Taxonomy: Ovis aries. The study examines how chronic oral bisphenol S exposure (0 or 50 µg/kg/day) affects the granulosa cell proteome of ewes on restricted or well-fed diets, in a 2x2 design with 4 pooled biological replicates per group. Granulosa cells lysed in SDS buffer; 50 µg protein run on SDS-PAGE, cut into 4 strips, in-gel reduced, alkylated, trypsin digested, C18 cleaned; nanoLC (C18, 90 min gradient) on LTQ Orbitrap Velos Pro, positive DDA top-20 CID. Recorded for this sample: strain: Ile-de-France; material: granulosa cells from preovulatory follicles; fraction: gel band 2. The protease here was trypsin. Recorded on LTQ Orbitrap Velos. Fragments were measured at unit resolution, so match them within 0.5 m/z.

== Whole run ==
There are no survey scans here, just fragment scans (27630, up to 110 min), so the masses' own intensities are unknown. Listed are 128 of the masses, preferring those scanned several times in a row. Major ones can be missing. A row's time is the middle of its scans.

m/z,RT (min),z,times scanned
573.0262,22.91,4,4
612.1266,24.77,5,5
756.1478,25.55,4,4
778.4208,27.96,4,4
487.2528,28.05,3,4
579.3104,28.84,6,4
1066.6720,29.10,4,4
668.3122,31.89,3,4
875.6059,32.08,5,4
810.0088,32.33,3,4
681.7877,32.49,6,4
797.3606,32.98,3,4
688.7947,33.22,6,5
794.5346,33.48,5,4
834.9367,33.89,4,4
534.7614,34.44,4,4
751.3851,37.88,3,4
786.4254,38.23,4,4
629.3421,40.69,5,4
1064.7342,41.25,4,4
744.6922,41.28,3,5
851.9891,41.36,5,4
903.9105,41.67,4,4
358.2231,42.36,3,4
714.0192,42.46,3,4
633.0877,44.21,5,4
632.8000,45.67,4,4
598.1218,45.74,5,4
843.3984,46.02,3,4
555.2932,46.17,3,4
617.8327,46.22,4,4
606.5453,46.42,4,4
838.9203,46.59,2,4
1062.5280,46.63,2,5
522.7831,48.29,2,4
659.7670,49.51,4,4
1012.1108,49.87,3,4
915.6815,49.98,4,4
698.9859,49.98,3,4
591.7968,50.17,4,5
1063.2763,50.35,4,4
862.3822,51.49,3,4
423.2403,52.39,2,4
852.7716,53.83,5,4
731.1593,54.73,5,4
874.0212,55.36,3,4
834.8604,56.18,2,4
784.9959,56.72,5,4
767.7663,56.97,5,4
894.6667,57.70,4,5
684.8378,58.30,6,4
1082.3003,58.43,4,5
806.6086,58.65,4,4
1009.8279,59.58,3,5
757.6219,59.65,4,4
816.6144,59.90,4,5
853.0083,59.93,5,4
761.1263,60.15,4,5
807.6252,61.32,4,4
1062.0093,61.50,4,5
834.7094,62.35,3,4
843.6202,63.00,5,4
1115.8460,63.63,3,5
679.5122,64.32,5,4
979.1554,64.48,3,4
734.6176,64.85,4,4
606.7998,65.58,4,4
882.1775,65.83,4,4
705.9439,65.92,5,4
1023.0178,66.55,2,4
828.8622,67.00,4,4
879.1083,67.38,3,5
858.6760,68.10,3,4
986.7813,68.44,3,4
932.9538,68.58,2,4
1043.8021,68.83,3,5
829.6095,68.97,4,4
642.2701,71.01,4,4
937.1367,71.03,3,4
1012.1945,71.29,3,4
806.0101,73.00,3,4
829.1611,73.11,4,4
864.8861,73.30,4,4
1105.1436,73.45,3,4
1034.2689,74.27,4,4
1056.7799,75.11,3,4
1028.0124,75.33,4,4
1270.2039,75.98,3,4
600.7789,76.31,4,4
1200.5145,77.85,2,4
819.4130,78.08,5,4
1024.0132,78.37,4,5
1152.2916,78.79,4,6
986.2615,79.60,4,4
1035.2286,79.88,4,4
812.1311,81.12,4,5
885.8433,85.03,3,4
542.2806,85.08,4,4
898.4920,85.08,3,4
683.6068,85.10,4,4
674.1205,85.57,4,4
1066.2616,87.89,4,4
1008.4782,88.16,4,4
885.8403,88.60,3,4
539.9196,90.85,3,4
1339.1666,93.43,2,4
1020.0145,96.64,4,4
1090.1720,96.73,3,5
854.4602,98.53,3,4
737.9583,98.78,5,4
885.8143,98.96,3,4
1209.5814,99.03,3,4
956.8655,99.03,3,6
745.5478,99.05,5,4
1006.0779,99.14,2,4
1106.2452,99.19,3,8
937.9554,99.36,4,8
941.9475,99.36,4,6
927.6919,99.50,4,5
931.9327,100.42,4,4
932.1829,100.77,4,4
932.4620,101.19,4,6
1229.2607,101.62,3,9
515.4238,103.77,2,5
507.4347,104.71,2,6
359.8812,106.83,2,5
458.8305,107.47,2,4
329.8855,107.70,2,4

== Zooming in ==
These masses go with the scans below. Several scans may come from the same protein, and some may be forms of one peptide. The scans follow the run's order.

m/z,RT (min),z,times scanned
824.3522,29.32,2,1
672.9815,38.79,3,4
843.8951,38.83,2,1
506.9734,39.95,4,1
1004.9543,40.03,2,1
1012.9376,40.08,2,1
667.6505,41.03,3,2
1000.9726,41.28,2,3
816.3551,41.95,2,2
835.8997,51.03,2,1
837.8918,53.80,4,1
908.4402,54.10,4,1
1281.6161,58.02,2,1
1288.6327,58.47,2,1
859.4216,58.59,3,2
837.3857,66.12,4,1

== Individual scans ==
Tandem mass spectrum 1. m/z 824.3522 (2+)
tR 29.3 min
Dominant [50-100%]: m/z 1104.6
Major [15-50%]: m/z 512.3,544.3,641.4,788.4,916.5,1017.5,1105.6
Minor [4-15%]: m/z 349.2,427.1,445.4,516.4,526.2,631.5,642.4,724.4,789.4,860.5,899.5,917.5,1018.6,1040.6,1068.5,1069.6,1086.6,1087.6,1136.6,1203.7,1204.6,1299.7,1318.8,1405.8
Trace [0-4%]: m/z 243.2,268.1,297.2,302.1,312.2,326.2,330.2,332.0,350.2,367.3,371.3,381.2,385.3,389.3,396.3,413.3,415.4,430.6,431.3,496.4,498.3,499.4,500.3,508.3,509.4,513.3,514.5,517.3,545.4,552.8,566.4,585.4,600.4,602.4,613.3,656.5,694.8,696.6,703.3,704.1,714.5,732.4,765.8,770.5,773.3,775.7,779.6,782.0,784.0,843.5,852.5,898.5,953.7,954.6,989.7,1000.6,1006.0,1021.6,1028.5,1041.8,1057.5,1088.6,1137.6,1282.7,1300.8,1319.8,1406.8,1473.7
Assignment: LESDVSTQM[+15.9949]EYC[+71.0371]R, probability 90%
Protein: Fibrinogen beta chain (JEQ12_007054, A0A836CUX2)
Peak identities: {"b2": 243.2, "b3-H2O": 312.2, "y2": 349.2, "y2 iso1": 350.2, "b4": 445.4, "y3": 512.3, "y3 iso1": 513.3, "a5": 516.4, "b5": 544.3, "b5 iso1": 545.4, "y8++": 552.8, "y9++": 602.4, "b6-H2O": 613.3, "b6": 631.5, "y4": 641.4, "y4 iso1": 642.4, "b7-H2O": 714.5, "y5-H2O": 770.5, "y5": 788.4, "y5 iso1": 789.4, "b8": 860.5, "y6-H2O": 898.5, "y6-NH3": 899.5, "y6": 916.5, "y6 iso1": 917.5, "y7": 1017.5, "y7 iso1": 1018.6, "y8": 1104.6, "y8 iso1": 1105.6, "b10": 1136.6, "b10 iso1": 1137.6, "y9": 1203.7, "y9 iso1": 1204.6, "b11-NH3": 1282.7, "b11": 1299.7, "b11 iso1": 1300.8, "y10": 1318.8, "y10 iso1": 1319.8, "y11": 1405.8, "y11 iso1": 1406.8, "b12": 1473.7}

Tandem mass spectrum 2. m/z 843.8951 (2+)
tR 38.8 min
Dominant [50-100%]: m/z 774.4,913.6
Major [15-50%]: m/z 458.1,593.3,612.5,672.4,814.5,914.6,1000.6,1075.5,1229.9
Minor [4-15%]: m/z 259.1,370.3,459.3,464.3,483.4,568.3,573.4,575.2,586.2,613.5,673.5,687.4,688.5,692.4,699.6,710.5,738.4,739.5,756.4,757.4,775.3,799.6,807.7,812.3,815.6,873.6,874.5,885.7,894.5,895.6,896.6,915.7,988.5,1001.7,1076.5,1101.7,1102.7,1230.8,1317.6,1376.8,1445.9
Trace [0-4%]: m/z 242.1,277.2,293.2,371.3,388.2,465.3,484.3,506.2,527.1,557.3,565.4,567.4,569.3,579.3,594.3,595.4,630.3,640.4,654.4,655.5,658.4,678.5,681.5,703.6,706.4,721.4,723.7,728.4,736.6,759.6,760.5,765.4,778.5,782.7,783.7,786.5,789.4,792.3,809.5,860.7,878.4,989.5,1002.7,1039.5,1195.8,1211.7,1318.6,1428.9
Assignment: IQKLESDVSTQM[+15.9949]EY, probability 99%
Protein: Fibrinogen beta chain (JEQ12_007054, A0A836CUX2)
Peak identities: {"b3": 370.3, "y3": 458.1, "y3 iso1": 459.3, "b4": 483.4, "y4-H2O": 568.3, "y4": 586.2, "b5": 612.5, "b5 iso1": 613.5, "b6-H2O": 681.5, "y5": 687.4, "y5 iso1": 688.5, "b6": 699.6, "y6-H2O": 756.4, "y6": 774.4, "y6 iso1": 775.3, "a7": 786.5, "b7": 814.5, "b7 iso1": 815.6, "y7": 873.6, "y7 iso1": 874.5, "a8": 885.7, "b8-H2O": 895.6, "b8": 913.6, "b8 iso1": 914.6, "y8": 988.5, "y8 iso1": 989.5, "b9": 1000.6, "b9 iso1": 1001.7, "y9": 1075.5, "y9 iso1": 1076.5, "b10": 1101.7, "b10 iso1": 1102.7, "b11-H2O": 1211.7, "b11": 1229.9, "b11 iso1": 1230.8, "y11": 1317.6, "y11 iso1": 1318.6, "b12": 1376.8, "y12": 1445.9}

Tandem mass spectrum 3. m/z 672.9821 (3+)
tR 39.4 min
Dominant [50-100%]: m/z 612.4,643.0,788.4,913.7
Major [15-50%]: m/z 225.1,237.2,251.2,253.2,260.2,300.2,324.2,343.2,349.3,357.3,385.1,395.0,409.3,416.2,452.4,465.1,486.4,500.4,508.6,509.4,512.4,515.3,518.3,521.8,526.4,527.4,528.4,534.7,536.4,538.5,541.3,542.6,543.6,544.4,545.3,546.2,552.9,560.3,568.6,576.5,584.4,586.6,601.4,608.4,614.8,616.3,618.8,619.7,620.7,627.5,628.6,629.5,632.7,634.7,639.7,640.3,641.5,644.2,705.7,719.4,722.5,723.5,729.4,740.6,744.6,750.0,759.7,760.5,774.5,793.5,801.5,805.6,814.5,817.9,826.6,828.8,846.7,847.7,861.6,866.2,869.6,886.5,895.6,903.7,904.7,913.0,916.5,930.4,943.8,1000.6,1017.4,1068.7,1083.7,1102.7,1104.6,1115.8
Relative to scan 1, this peptide measures about 369.23 Da heavier. The peaks in common include that scan's y2, y3, y4, y5, y6, y8 and y8++. Shifted by that mass: scan 1's b2 to 612.4 (b5 here), b4 to 814.5 (b7 here), b5 to 913.7 (b8 here).
Assignment: IQKLESDVSTQM[+15.9949]EYC[+71.0371]R, probability 70%
Protein: Fibrinogen beta chain (JEQ12_007054, A0A836CUX2), if the peptide is right
Peak identities: {"y2": 349.3, "y5++": 395.0, "y3": 512.4, "y8++": 552.9, "b5": 612.4, "y4": 641.5, "y5": 788.4, "b7": 814.5, "b8-H2O": 895.6, "b8": 913.7, "y6": 916.5, "b9 or y7-NH3": 1000.6, "y8": 1104.6}

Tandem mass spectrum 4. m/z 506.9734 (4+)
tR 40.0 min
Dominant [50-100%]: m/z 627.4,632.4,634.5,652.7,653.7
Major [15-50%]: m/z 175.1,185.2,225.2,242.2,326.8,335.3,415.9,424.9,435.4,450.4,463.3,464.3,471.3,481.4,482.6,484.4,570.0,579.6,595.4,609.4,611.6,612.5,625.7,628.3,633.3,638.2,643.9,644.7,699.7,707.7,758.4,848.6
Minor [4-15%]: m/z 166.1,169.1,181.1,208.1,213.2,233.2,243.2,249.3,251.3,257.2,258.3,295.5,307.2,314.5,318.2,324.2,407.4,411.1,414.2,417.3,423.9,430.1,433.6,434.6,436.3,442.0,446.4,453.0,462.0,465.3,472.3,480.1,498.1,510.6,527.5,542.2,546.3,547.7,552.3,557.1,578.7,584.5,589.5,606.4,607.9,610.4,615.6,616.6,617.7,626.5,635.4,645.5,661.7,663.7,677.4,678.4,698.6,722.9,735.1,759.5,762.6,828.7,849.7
Assignment: none found

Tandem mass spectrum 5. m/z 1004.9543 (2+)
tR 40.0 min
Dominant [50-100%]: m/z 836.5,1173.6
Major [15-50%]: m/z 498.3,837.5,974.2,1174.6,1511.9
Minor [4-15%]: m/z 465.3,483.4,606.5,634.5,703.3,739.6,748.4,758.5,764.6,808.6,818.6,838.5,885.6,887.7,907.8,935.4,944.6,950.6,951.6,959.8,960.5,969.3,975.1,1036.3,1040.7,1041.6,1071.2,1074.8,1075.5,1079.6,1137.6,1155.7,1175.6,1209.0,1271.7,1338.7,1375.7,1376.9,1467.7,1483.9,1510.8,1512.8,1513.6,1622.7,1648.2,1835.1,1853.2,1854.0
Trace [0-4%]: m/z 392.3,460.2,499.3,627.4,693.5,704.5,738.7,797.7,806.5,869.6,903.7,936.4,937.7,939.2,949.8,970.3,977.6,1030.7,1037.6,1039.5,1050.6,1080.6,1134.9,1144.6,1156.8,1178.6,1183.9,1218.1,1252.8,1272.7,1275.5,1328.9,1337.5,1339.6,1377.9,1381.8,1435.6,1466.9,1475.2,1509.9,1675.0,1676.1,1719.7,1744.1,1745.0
Assignment: IQKLESDVSTQMEYC[+57.0215]R + a sodium ion in place of a proton (+21.982 Da) (site open), probability 90%
Protein: Fibrinogen beta chain (JEQ12_007054, A0A836CUX2)
Peak identities: {"b4": 483.4, "y3": 498.3, "y3 iso1": 499.3, "a5": 606.5, "y4": 627.4, "b5": 634.5, "a6": 693.5, "y5": 758.5, "a7": 808.6, "b7-H2O": 818.6, "b7": 836.5, "b7 iso1": 837.5, "y8": 1074.8, "y9": 1173.6, "y9 iso1": 1174.6, "y10-NH3": 1271.7, "y10-NH3 iso1": 1272.7, "y11": 1375.7, "y11 iso1": 1376.9, "a13": 1483.9, "b13": 1511.9, "b13 iso1": 1512.8, "b14": 1675.0, "b14 iso1": 1676.1, "b15": 1835.1}

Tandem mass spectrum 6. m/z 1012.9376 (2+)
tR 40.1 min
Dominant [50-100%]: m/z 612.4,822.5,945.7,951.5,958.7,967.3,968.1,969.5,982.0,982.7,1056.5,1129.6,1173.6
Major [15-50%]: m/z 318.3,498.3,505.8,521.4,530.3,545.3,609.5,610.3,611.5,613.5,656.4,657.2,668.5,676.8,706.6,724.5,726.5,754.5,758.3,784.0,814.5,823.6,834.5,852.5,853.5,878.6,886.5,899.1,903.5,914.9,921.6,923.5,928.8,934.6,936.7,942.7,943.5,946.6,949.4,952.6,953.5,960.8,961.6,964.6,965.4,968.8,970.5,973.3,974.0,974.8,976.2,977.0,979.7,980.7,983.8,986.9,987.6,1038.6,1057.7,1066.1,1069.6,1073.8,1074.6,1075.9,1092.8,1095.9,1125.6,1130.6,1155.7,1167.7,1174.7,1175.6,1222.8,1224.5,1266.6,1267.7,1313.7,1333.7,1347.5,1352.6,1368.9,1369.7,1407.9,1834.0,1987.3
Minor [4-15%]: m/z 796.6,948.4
Assignment: IQKLESDVSTQMEYC[+57.0215]R with a calcium ion in place of two protons (+37.947 Da); the site is not settled, probability 40%
Protein: Fibrinogen beta chain (JEQ12_007054, A0A836CUX2), if the peptide is right
Peak identities: {"y2-NH3": 318.3, "y3": 498.3, "b5": 612.4, "b5 iso1": 613.5, "y5": 758.3, "b7-H2O": 834.5, "b7": 852.5, "b7 iso1": 853.5, "y6": 886.5, "a8": 923.5, "b8-NH3": 934.6, "b8": 951.5, "b8 iso1": 952.6, "y7-H2O": 969.5, "y7-H2O iso1": 970.5, "y7": 987.6, "b9": 1038.6, "y8": 1074.6, "y9": 1173.6, "y9 iso1": 1174.7}

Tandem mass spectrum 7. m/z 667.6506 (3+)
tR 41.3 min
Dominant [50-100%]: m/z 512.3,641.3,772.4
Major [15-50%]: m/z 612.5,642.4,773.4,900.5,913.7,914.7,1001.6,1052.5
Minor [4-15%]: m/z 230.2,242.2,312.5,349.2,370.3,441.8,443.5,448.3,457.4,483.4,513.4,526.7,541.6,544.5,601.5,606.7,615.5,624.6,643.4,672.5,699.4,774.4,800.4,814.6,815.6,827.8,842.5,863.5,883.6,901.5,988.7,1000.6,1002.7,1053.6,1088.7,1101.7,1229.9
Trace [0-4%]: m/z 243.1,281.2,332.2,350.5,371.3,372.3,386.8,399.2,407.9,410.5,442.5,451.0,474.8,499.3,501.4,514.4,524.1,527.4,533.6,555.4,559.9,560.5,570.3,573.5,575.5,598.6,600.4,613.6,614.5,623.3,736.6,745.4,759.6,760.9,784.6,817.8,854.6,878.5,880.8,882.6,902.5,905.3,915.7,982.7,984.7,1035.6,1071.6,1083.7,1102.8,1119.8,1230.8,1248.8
Against scan 1, this peptide measures about 353.24 Da heavier. Recurring here: scan 1's y2, y3 and y4.
Assignment: IQKLESDVSTQMEYC[+71.0371]R, probability 70%
Protein: Fibrinogen beta chain (JEQ12_007054, A0A836CUX2), if the peptide is right
Peak identities: {"b2": 242.2, "y2": 349.2, "b3": 370.3, "b4": 483.4, "y3": 512.3, "y3 iso1": 513.4, "b5": 612.5, "b5 iso1": 613.6, "b11++": 615.5, "y4": 641.3, "y4 iso1": 642.4, "b6": 699.4, "y5": 772.4, "y5 iso1": 773.4, "b7": 814.6, "y6": 900.5, "y6 iso1": 901.5, "b8": 913.7, "b8 iso1": 914.7, "b9": 1000.6, "y7": 1001.6, "y7 iso1": 1002.7, "y8": 1088.7, "b10": 1101.7, "b10 iso1": 1102.8}

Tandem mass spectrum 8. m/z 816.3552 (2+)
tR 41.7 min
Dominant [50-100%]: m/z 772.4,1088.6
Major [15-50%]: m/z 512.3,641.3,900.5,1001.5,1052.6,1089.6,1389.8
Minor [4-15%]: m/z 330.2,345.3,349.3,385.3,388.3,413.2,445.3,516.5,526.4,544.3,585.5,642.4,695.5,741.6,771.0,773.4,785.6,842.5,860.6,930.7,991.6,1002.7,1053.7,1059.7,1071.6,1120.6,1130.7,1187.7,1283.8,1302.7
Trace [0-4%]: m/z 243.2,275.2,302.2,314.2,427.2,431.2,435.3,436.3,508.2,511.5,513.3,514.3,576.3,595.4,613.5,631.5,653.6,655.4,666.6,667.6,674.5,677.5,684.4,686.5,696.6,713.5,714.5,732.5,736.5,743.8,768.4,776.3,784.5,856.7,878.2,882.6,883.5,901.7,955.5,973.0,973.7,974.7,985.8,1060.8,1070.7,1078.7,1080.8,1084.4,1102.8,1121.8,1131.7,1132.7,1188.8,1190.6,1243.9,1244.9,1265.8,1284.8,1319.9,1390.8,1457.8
Against scan 1, this peptide measures about 15.99 Da lighter. Shared peaks include that scan's b4, b5, b6, b8, y2, y3 and y4. Moved by the same mass: that scan's b10 to 1120.6, b11 to 1283.8, b12 to 1457.8, y5 to 772.4, y6 to 900.5.
Assignment: LESDVSTQMEYC[+71.0371]R, probability 90%
Protein: Fibrinogen beta chain (JEQ12_007054, A0A836CUX2)
Peak identities: {"a3": 302.2, "b3": 330.2, "y2": 349.3, "b4-H2O": 427.2, "b4": 445.3, "y3": 512.3, "y3 iso1": 513.3, "a5": 516.5, "b5-H2O": 526.4, "b5": 544.3, "b6-H2O": 613.5, "b6": 631.5, "y4": 641.3, "y4 iso1": 642.4, "b7-H2O": 714.5, "b7": 732.5, "y5": 772.4, "y5 iso1": 773.4, "b8-H2O": 842.5, "b8": 860.6, "y6-H2O": 882.6, "y6-NH3": 883.5, "y6": 900.5, "y6 iso1": 901.7, "b9": 991.6, "y7": 1001.5, "y7 iso1": 1002.7, "y8-NH3": 1071.6, "y8": 1088.6, "y8 iso1": 1089.6, "b10": 1120.6, "y9": 1187.7, "y9 iso1": 1188.8, "b11": 1283.8, "b11 iso1": 1284.8, "y10": 1302.7, "y11": 1389.8, "y11 iso1": 1390.8, "b12": 1457.8}

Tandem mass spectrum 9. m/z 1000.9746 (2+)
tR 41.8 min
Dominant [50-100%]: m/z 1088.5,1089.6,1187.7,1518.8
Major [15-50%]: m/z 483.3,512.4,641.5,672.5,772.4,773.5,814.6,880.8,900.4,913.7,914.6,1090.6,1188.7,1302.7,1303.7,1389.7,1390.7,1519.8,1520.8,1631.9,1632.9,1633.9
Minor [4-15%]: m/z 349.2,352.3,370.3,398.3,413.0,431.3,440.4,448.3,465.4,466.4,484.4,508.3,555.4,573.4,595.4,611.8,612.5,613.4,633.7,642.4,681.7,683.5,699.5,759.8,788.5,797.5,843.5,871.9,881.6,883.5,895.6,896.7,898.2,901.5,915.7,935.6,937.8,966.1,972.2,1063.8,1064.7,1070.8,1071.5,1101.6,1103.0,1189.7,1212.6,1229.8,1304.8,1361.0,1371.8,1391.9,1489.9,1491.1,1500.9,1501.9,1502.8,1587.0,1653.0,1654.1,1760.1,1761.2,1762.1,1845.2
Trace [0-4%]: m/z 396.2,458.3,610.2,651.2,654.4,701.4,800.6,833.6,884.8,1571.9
Against scan 8, this peptide measures about 369.24 Da heavier. Recurring here: scan 8's y3, y4, y5, y6, y8, y9, y10 and y11. Shifted by that mass: scan 8's b3 to 699.5 (b6 here), b4 to 814.6 (b7 here), b5 to 913.7 (b8 here), b7 to 1101.6 (b10 here), b8 to 1229.8 (b11 here).
Assignment: IQKLESDVSTQMEYC[+71.0371]R, probability 75%
Protein: Fibrinogen beta chain (JEQ12_007054, A0A836CUX2), if the peptide is right
Peak identities: {"y2": 349.2, "b3-H2O": 352.3, "b3": 370.3, "b4-H2O": 465.4, "b4": 483.3, "b4 iso1": 484.4, "y3": 512.4, "b5-NH3": 595.4, "b5": 612.5, "y4": 641.5, "y4 iso1": 642.4, "b6": 699.5, "y5": 772.4, "b7-NH3": 797.5, "b7": 814.6, "y14++": 880.8, "y6-NH3": 883.5, "b8-H2O": 895.6, "b8-NH3": 896.7, "y6": 900.4, "y6 iso1": 901.5, "b8": 913.7, "b8 iso1": 914.6, "y15-H2O++": 935.6, "y8-NH3": 1071.5, "y8": 1088.5, "y8 iso1": 1089.6, "b10": 1101.6, "y9": 1187.7, "y9 iso1": 1188.7, "b11": 1229.8, "y10": 1302.7, "y10 iso1": 1303.7, "y11-H2O": 1371.8, "y11": 1389.7, "y11 iso1": 1390.7, "b13": 1489.9, "y12": 1518.8, "y12 iso1": 1519.8, "y13": 1631.9, "y13 iso1": 1632.9, "b14": 1653.0, "b14 iso1": 1654.1, "y14": 1760.1}

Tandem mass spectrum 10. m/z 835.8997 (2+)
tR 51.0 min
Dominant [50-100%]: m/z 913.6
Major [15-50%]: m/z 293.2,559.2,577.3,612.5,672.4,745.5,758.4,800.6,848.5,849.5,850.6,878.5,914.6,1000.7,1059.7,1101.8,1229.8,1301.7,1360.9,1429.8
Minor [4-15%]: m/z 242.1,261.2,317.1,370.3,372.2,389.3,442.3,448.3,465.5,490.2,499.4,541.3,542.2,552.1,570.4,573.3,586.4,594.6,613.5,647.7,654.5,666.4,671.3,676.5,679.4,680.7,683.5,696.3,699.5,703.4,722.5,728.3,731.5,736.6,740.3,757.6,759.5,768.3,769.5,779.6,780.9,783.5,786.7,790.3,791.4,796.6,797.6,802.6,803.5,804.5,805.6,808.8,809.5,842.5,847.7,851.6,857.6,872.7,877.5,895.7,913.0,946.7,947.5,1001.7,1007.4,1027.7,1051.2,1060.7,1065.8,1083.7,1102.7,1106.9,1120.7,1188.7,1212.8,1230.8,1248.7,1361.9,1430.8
Compared with scan 2, the neutral mass is about 15.99 Da lighter. Shared peaks include scan 2's b3, b5, b6, b8, b9, b10 and b11. Moved by the same mass: that scan's b12 to 1360.9, y3 to 442.3, y4 to 570.4, y5 to 671.3, y6 to 758.4.
Assignment: IQKLESDVSTQMEY, probability 99%
Protein: Fibrinogen beta chain (JEQ12_007054, A0A836CUX2)
Peak identities: {"b3": 370.3, "y3": 442.3, "b4-H2O": 465.5, "y4": 570.4, "b5-H2O": 594.6, "b5": 612.5, "b5 iso1": 613.5, "y5": 671.3, "b6": 699.5, "b13++": 745.5, "y6": 758.4, "y6 iso1": 759.5, "y13++": 779.6, "b7-H2O": 796.6, "y7": 857.6, "b8-H2O": 895.7, "b8": 913.6, "b8 iso1": 914.6, "b9": 1000.7, "b9 iso1": 1001.7, "y9": 1059.7, "y9 iso1": 1060.7, "b10-H2O": 1083.7, "b10": 1101.8, "b10 iso1": 1102.7, "y10": 1188.7, "b11-NH3": 1212.8, "b11": 1229.8, "b11 iso1": 1230.8, "y11": 1301.7, "b12": 1360.9, "b12 iso1": 1361.9, "y12": 1429.8, "y12 iso1": 1430.8}

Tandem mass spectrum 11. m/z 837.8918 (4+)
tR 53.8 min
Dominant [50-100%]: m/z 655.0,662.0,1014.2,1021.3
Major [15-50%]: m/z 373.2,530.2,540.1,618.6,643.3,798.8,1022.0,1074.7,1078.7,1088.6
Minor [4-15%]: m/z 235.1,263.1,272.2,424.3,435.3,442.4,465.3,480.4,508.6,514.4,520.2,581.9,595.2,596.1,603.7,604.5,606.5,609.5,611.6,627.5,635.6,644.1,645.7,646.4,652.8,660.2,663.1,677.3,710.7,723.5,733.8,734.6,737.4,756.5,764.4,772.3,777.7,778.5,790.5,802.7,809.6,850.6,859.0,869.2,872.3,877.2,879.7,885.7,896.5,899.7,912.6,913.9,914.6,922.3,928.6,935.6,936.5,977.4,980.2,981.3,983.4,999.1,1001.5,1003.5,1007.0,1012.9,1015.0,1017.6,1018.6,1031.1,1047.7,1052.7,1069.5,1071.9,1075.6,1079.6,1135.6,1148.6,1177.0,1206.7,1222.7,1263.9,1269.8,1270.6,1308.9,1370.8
Assignment: EC[+57.0215]EEIIRNGGETSEM[+15.9949]YLIQPEDSSKPYR at M+2, probability 75% / EC[+57.0215]EEIIRN[+0.9840]GGETSEM[+15.9949]YLIQPEDSSKPYR at M+1, probability 20%
The 1 Da shift has two readings: isotope or deamidation.
Protein: Fibrinogen beta chain (JEQ12_007054, A0A836CUX2)
Peak identities under the best match: {"y3": 435.3, "a4": 520.2, "b4-H2O": 530.2, "y9++": 540.1, "b5-H2O": 643.3, "y6": 737.4, "y14++": 872.3, "y15++": 936.5, "y16++": 980.2, "b17++ or y26-H2O+++": 1014.2, "y9": 1078.7, "y9 iso1": 1079.6, "y10": 1206.7}

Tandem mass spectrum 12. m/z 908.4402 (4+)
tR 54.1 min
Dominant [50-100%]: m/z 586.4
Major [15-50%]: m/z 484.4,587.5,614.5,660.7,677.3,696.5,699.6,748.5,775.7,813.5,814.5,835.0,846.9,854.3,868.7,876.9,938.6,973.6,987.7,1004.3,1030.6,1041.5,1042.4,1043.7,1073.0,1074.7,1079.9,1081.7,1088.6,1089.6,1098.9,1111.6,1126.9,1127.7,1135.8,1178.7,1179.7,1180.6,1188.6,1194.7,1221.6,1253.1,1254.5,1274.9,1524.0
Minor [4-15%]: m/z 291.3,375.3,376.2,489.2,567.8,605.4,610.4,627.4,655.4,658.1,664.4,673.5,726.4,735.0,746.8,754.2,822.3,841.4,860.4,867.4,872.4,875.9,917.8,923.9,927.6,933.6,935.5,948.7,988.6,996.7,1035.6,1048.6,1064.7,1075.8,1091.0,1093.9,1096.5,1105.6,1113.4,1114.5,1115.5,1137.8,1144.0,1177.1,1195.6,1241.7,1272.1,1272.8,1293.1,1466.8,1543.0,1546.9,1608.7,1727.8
Assignment: IQKLESDVSTQM[+15.9949]EYC[+57.0215]RTPC[+71.0371]TVTC[+57.0215]NIPVVSGK, probability 35%
Protein: Fibrinogen beta chain (JEQ12_007054, A0A836CUX2), if the peptide is right
Peak identities: {"y3": 291.3, "y5": 489.2, "y6": 586.4, "y6 iso1": 587.5, "y7 or b6": 699.6, "y8": 813.5, "b14++": 835.0, "y9": 973.6, "b17++": 1043.7, "y10": 1074.7, "y10 iso1": 1075.8, "y19++": 1127.7, "y12": 1274.9, "y25++ or b24++": 1466.8}

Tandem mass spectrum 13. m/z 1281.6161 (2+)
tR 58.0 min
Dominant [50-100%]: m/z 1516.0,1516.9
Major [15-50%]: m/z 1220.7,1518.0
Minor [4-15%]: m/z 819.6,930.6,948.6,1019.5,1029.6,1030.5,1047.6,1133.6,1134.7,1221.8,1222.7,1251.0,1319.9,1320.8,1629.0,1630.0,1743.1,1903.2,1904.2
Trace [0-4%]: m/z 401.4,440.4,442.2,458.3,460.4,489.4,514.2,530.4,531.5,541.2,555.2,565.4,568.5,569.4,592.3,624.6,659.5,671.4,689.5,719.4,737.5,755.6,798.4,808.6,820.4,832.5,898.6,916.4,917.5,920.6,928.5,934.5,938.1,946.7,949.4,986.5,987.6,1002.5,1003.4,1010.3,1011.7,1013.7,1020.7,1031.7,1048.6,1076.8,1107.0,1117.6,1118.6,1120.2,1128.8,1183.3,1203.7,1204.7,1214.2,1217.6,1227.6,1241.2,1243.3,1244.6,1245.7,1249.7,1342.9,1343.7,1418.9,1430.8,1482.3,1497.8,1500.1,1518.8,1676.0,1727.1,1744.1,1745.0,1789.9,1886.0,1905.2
Assignment: TPC[+57.0215]TVTC[+57.0215]NIPVVSGKEC[+57.0215]EEIIR, probability 99%
Protein: Fibrinogen beta chain (JEQ12_007054, A0A836CUX2)
Peak identities: {"y3": 401.4, "b4": 460.4, "a5": 531.5, "y5": 659.5, "y6": 819.6, "y7-H2O": 930.6, "b8": 934.5, "y7": 948.6, "y7 iso1": 949.4, "a9": 1019.5, "b9-H2O": 1029.6, "b9": 1047.6, "b9 iso1": 1048.6, "y8": 1076.8, "y9": 1133.6, "y9 iso1": 1134.7, "y10": 1220.7, "y10 iso1": 1221.8, "y11": 1319.9, "y11 iso1": 1320.8, "b12": 1342.9, "b12 iso1": 1343.7, "y12": 1418.9, "y13-H2O": 1497.8, "y13": 1516.0, "y13 iso1": 1516.9, "y14": 1629.0, "y14 iso1": 1630.0, "y15": 1743.1, "y16": 1903.2, "y16 iso1": 1904.2}

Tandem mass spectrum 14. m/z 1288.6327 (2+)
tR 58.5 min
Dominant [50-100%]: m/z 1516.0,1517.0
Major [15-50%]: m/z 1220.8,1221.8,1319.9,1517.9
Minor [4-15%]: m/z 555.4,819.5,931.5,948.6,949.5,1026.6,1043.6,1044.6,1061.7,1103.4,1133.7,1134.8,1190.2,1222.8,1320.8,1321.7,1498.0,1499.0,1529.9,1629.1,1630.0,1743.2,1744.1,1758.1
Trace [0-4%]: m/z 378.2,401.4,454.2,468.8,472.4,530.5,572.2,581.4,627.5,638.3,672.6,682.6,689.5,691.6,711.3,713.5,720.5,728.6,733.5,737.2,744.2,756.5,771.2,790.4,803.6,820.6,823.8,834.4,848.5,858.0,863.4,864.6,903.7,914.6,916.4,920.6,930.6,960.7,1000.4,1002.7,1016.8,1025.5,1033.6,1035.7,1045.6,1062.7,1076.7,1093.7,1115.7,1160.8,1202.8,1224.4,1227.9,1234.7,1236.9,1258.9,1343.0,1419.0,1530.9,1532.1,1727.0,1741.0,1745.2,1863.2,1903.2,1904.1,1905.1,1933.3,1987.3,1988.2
Compared with scan 13, this peptide measures about 14.03 Da heavier. Shared peaks include scan 13's y8, y9, y10, y11, y12, y13, y15 and y16. Moved by the same mass: that scan's b9 to 1061.7.
Assignment: TPC[+71.0371]TVTC[+57.0215]NIPVVSGKEC[+57.0215]EEIIR, probability 70%
Protein: Fibrinogen beta chain (JEQ12_007054, A0A836CUX2), if the peptide is right
Peak identities: {"y4": 530.5, "b5-H2O": 555.4, "y6": 819.5, "y6 iso1": 820.6, "b7": 834.4, "b8-NH3": 931.5, "b8 or y7": 948.6, "y17++": 1002.7, "a9": 1033.6, "b9-H2O": 1043.6, "b9-NH3": 1044.6, "b9-NH3 iso1": 1045.6, "b9": 1061.7, "b9 iso1": 1062.7, "y8": 1076.7, "y9": 1133.7, "y9 iso1": 1134.8, "y10-H2O": 1202.8, "y10": 1220.8, "y10 iso1": 1221.8, "y11": 1319.9, "y11 iso1": 1320.8, "y12": 1419.0, "y13-H2O": 1498.0, "y13": 1516.0, "y13 iso1": 1517.0, "y15": 1743.2, "y15 iso1": 1744.1, "b16": 1758.1, "y16": 1903.2, "y16 iso1": 1904.1}

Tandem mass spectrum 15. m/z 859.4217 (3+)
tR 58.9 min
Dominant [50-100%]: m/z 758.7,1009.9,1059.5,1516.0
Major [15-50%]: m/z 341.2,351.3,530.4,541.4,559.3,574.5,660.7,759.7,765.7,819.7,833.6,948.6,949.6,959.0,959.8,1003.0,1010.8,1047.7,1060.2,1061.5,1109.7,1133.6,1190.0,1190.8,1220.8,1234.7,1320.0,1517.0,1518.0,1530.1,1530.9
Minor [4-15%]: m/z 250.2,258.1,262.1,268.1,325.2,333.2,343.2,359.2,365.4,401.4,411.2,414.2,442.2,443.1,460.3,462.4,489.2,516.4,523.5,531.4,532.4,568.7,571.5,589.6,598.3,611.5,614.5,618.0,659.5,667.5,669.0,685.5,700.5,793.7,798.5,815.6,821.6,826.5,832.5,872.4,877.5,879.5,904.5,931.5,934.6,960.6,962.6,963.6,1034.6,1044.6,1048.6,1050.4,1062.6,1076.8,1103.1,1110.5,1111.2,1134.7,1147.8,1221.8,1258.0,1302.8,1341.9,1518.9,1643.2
Relative to scan 13, this peptide measures about 14.03 Da heavier. The peaks in common include that scan's y3, y5, y6, y8, y9, y10, y11 and y13. Shifted by that mass: scan 13's b9 to 1061.5.
Assignment: TPC[+57.0215]TVTC[+71.0371]NIPVVSGKEC[+57.0215]EEIIR, probability 70%
Protein: Fibrinogen beta chain (JEQ12_007054, A0A836CUX2), if the peptide is right
Peak identities: {"b3": 359.2, "y3": 401.4, "b4": 460.3, "y4": 530.4, "y4 iso1": 531.4, "b5-H2O": 541.4, "b5": 559.3, "y5": 659.5, "y11++ or b6": 660.7, "y13++": 758.7, "y20+++": 793.7, "y6": 819.7, "y15++": 872.4, "b16++": 879.5, "y7 or b8": 948.6, "y16++": 959.0, "y17++": 1009.9, "b9-NH3": 1044.6, "y18-H2O++": 1050.4, "y18++": 1059.5, "b9": 1061.5, "b9 iso1": 1062.6, "y8": 1076.8, "y19++": 1109.7, "y9": 1133.6, "y9 iso1": 1134.7, "y20++": 1190.0, "y10": 1220.8, "y10 iso1": 1221.8, "y11-NH3": 1302.8, "y11": 1320.0, "y13": 1516.0, "y13 iso1": 1517.0}

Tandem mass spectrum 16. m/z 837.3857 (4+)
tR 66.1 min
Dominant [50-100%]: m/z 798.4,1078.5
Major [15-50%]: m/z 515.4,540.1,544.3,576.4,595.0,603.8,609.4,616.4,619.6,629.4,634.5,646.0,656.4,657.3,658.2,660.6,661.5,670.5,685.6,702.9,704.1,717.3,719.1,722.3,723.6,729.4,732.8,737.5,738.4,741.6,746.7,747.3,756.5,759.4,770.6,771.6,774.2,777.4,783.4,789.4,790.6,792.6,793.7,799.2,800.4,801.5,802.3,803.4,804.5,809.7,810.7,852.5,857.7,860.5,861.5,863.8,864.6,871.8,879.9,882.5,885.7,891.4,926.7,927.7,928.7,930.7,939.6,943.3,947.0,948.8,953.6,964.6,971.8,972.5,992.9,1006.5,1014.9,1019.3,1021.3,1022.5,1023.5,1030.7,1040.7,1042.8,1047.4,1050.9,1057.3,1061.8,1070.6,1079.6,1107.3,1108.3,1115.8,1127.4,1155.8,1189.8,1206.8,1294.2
Assignment: EC[+57.0215]EEIIRNGGETSEM[+15.9949]YLIQPEDSSKPYR, probability 90%
Protein: Fibrinogen beta chain (JEQ12_007054, A0A836CUX2)
Peak identities: {"y11++": 660.6, "y6": 737.5, "y13++": 798.4, "y7": 852.5, "b25+++": 971.8, "y17++": 1030.7, "y9": 1078.5, "y9 iso1": 1079.6}

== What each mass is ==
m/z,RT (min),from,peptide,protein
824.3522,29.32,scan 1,LESDVSTQM[+15.9949]EYC[+71.0371]R,Fibrinogen beta chain (A0A836CUX2)
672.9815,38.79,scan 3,IQKLESDVSTQM[+15.9949]EYC[+71.0371]R (uncertain),"Fibrinogen beta chain (A0A836CUX2), if the peptide is right"
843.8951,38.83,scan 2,IQKLESDVSTQM[+15.9949]EY,Fibrinogen beta chain (A0A836CUX2)
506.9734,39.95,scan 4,unassigned,-
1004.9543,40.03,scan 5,"IQKLESDVSTQMEYC[+57.0215]R and a sodium ion in place of a proton (+21.982 Da), position not fixed by the fragments",Fibrinogen beta chain (A0A836CUX2)
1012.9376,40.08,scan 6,IQKLESDVSTQMEYC[+57.0215]R with a calcium ion in place of two protons (+37.947 Da) (unlocalised) (only a guess),"Fibrinogen beta chain (A0A836CUX2), if the peptide is right"
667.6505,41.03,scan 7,IQKLESDVSTQMEYC[+71.0371]R (uncertain),"Fibrinogen beta chain (A0A836CUX2), if the peptide is right"
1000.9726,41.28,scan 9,IQKLESDVSTQMEYC[+71.0371]R (uncertain),"Fibrinogen beta chain (A0A836CUX2), if the peptide is right"
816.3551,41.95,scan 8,LESDVSTQMEYC[+71.0371]R,Fibrinogen beta chain (A0A836CUX2)
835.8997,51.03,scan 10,IQKLESDVSTQMEY,Fibrinogen beta chain (A0A836CUX2)
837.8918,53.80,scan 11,EC[+57.0215]EEIIRNGGETSEM[+15.9949]YLIQPEDSSKPYR at M+2 (uncertain),Fibrinogen beta chain (A0A836CUX2)
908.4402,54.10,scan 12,IQKLESDVSTQM[+15.9949]EYC[+57.0215]RTPC[+71.0371]TVTC[+57.0215]NIPVVSGK (only a guess),"Fibrinogen beta chain (A0A836CUX2), if the peptide is right"
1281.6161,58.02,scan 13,TPC[+57.0215]TVTC[+57.0215]NIPVVSGKEC[+57.0215]EEIIR,Fibrinogen beta chain (A0A836CUX2)
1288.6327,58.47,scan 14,TPC[+71.0371]TVTC[+57.0215]NIPVVSGKEC[+57.0215]EEIIR (uncertain),"Fibrinogen beta chain (A0A836CUX2), if the peptide is right"
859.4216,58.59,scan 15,TPC[+57.0215]TVTC[+71.0371]NIPVVSGKEC[+57.0215]EEIIR (uncertain),"Fibrinogen beta chain (A0A836CUX2), if the peptide is right"
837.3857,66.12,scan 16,EC[+57.0215]EEIIRNGGETSEM[+15.9949]YLIQPEDSSKPYR,Fibrinogen beta chain (A0A836CUX2)

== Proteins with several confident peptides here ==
- Scans 1, 2, 5, 8, 10, 11, 13 and 16: 5 peptides of Fibrinogen beta chain (JEQ12_007054, A0A836CUX2). These scans cover residues 212-270 of its 494 residues. Scans 3, 6, 7, 9, 12, 14 and 15 may belong here too.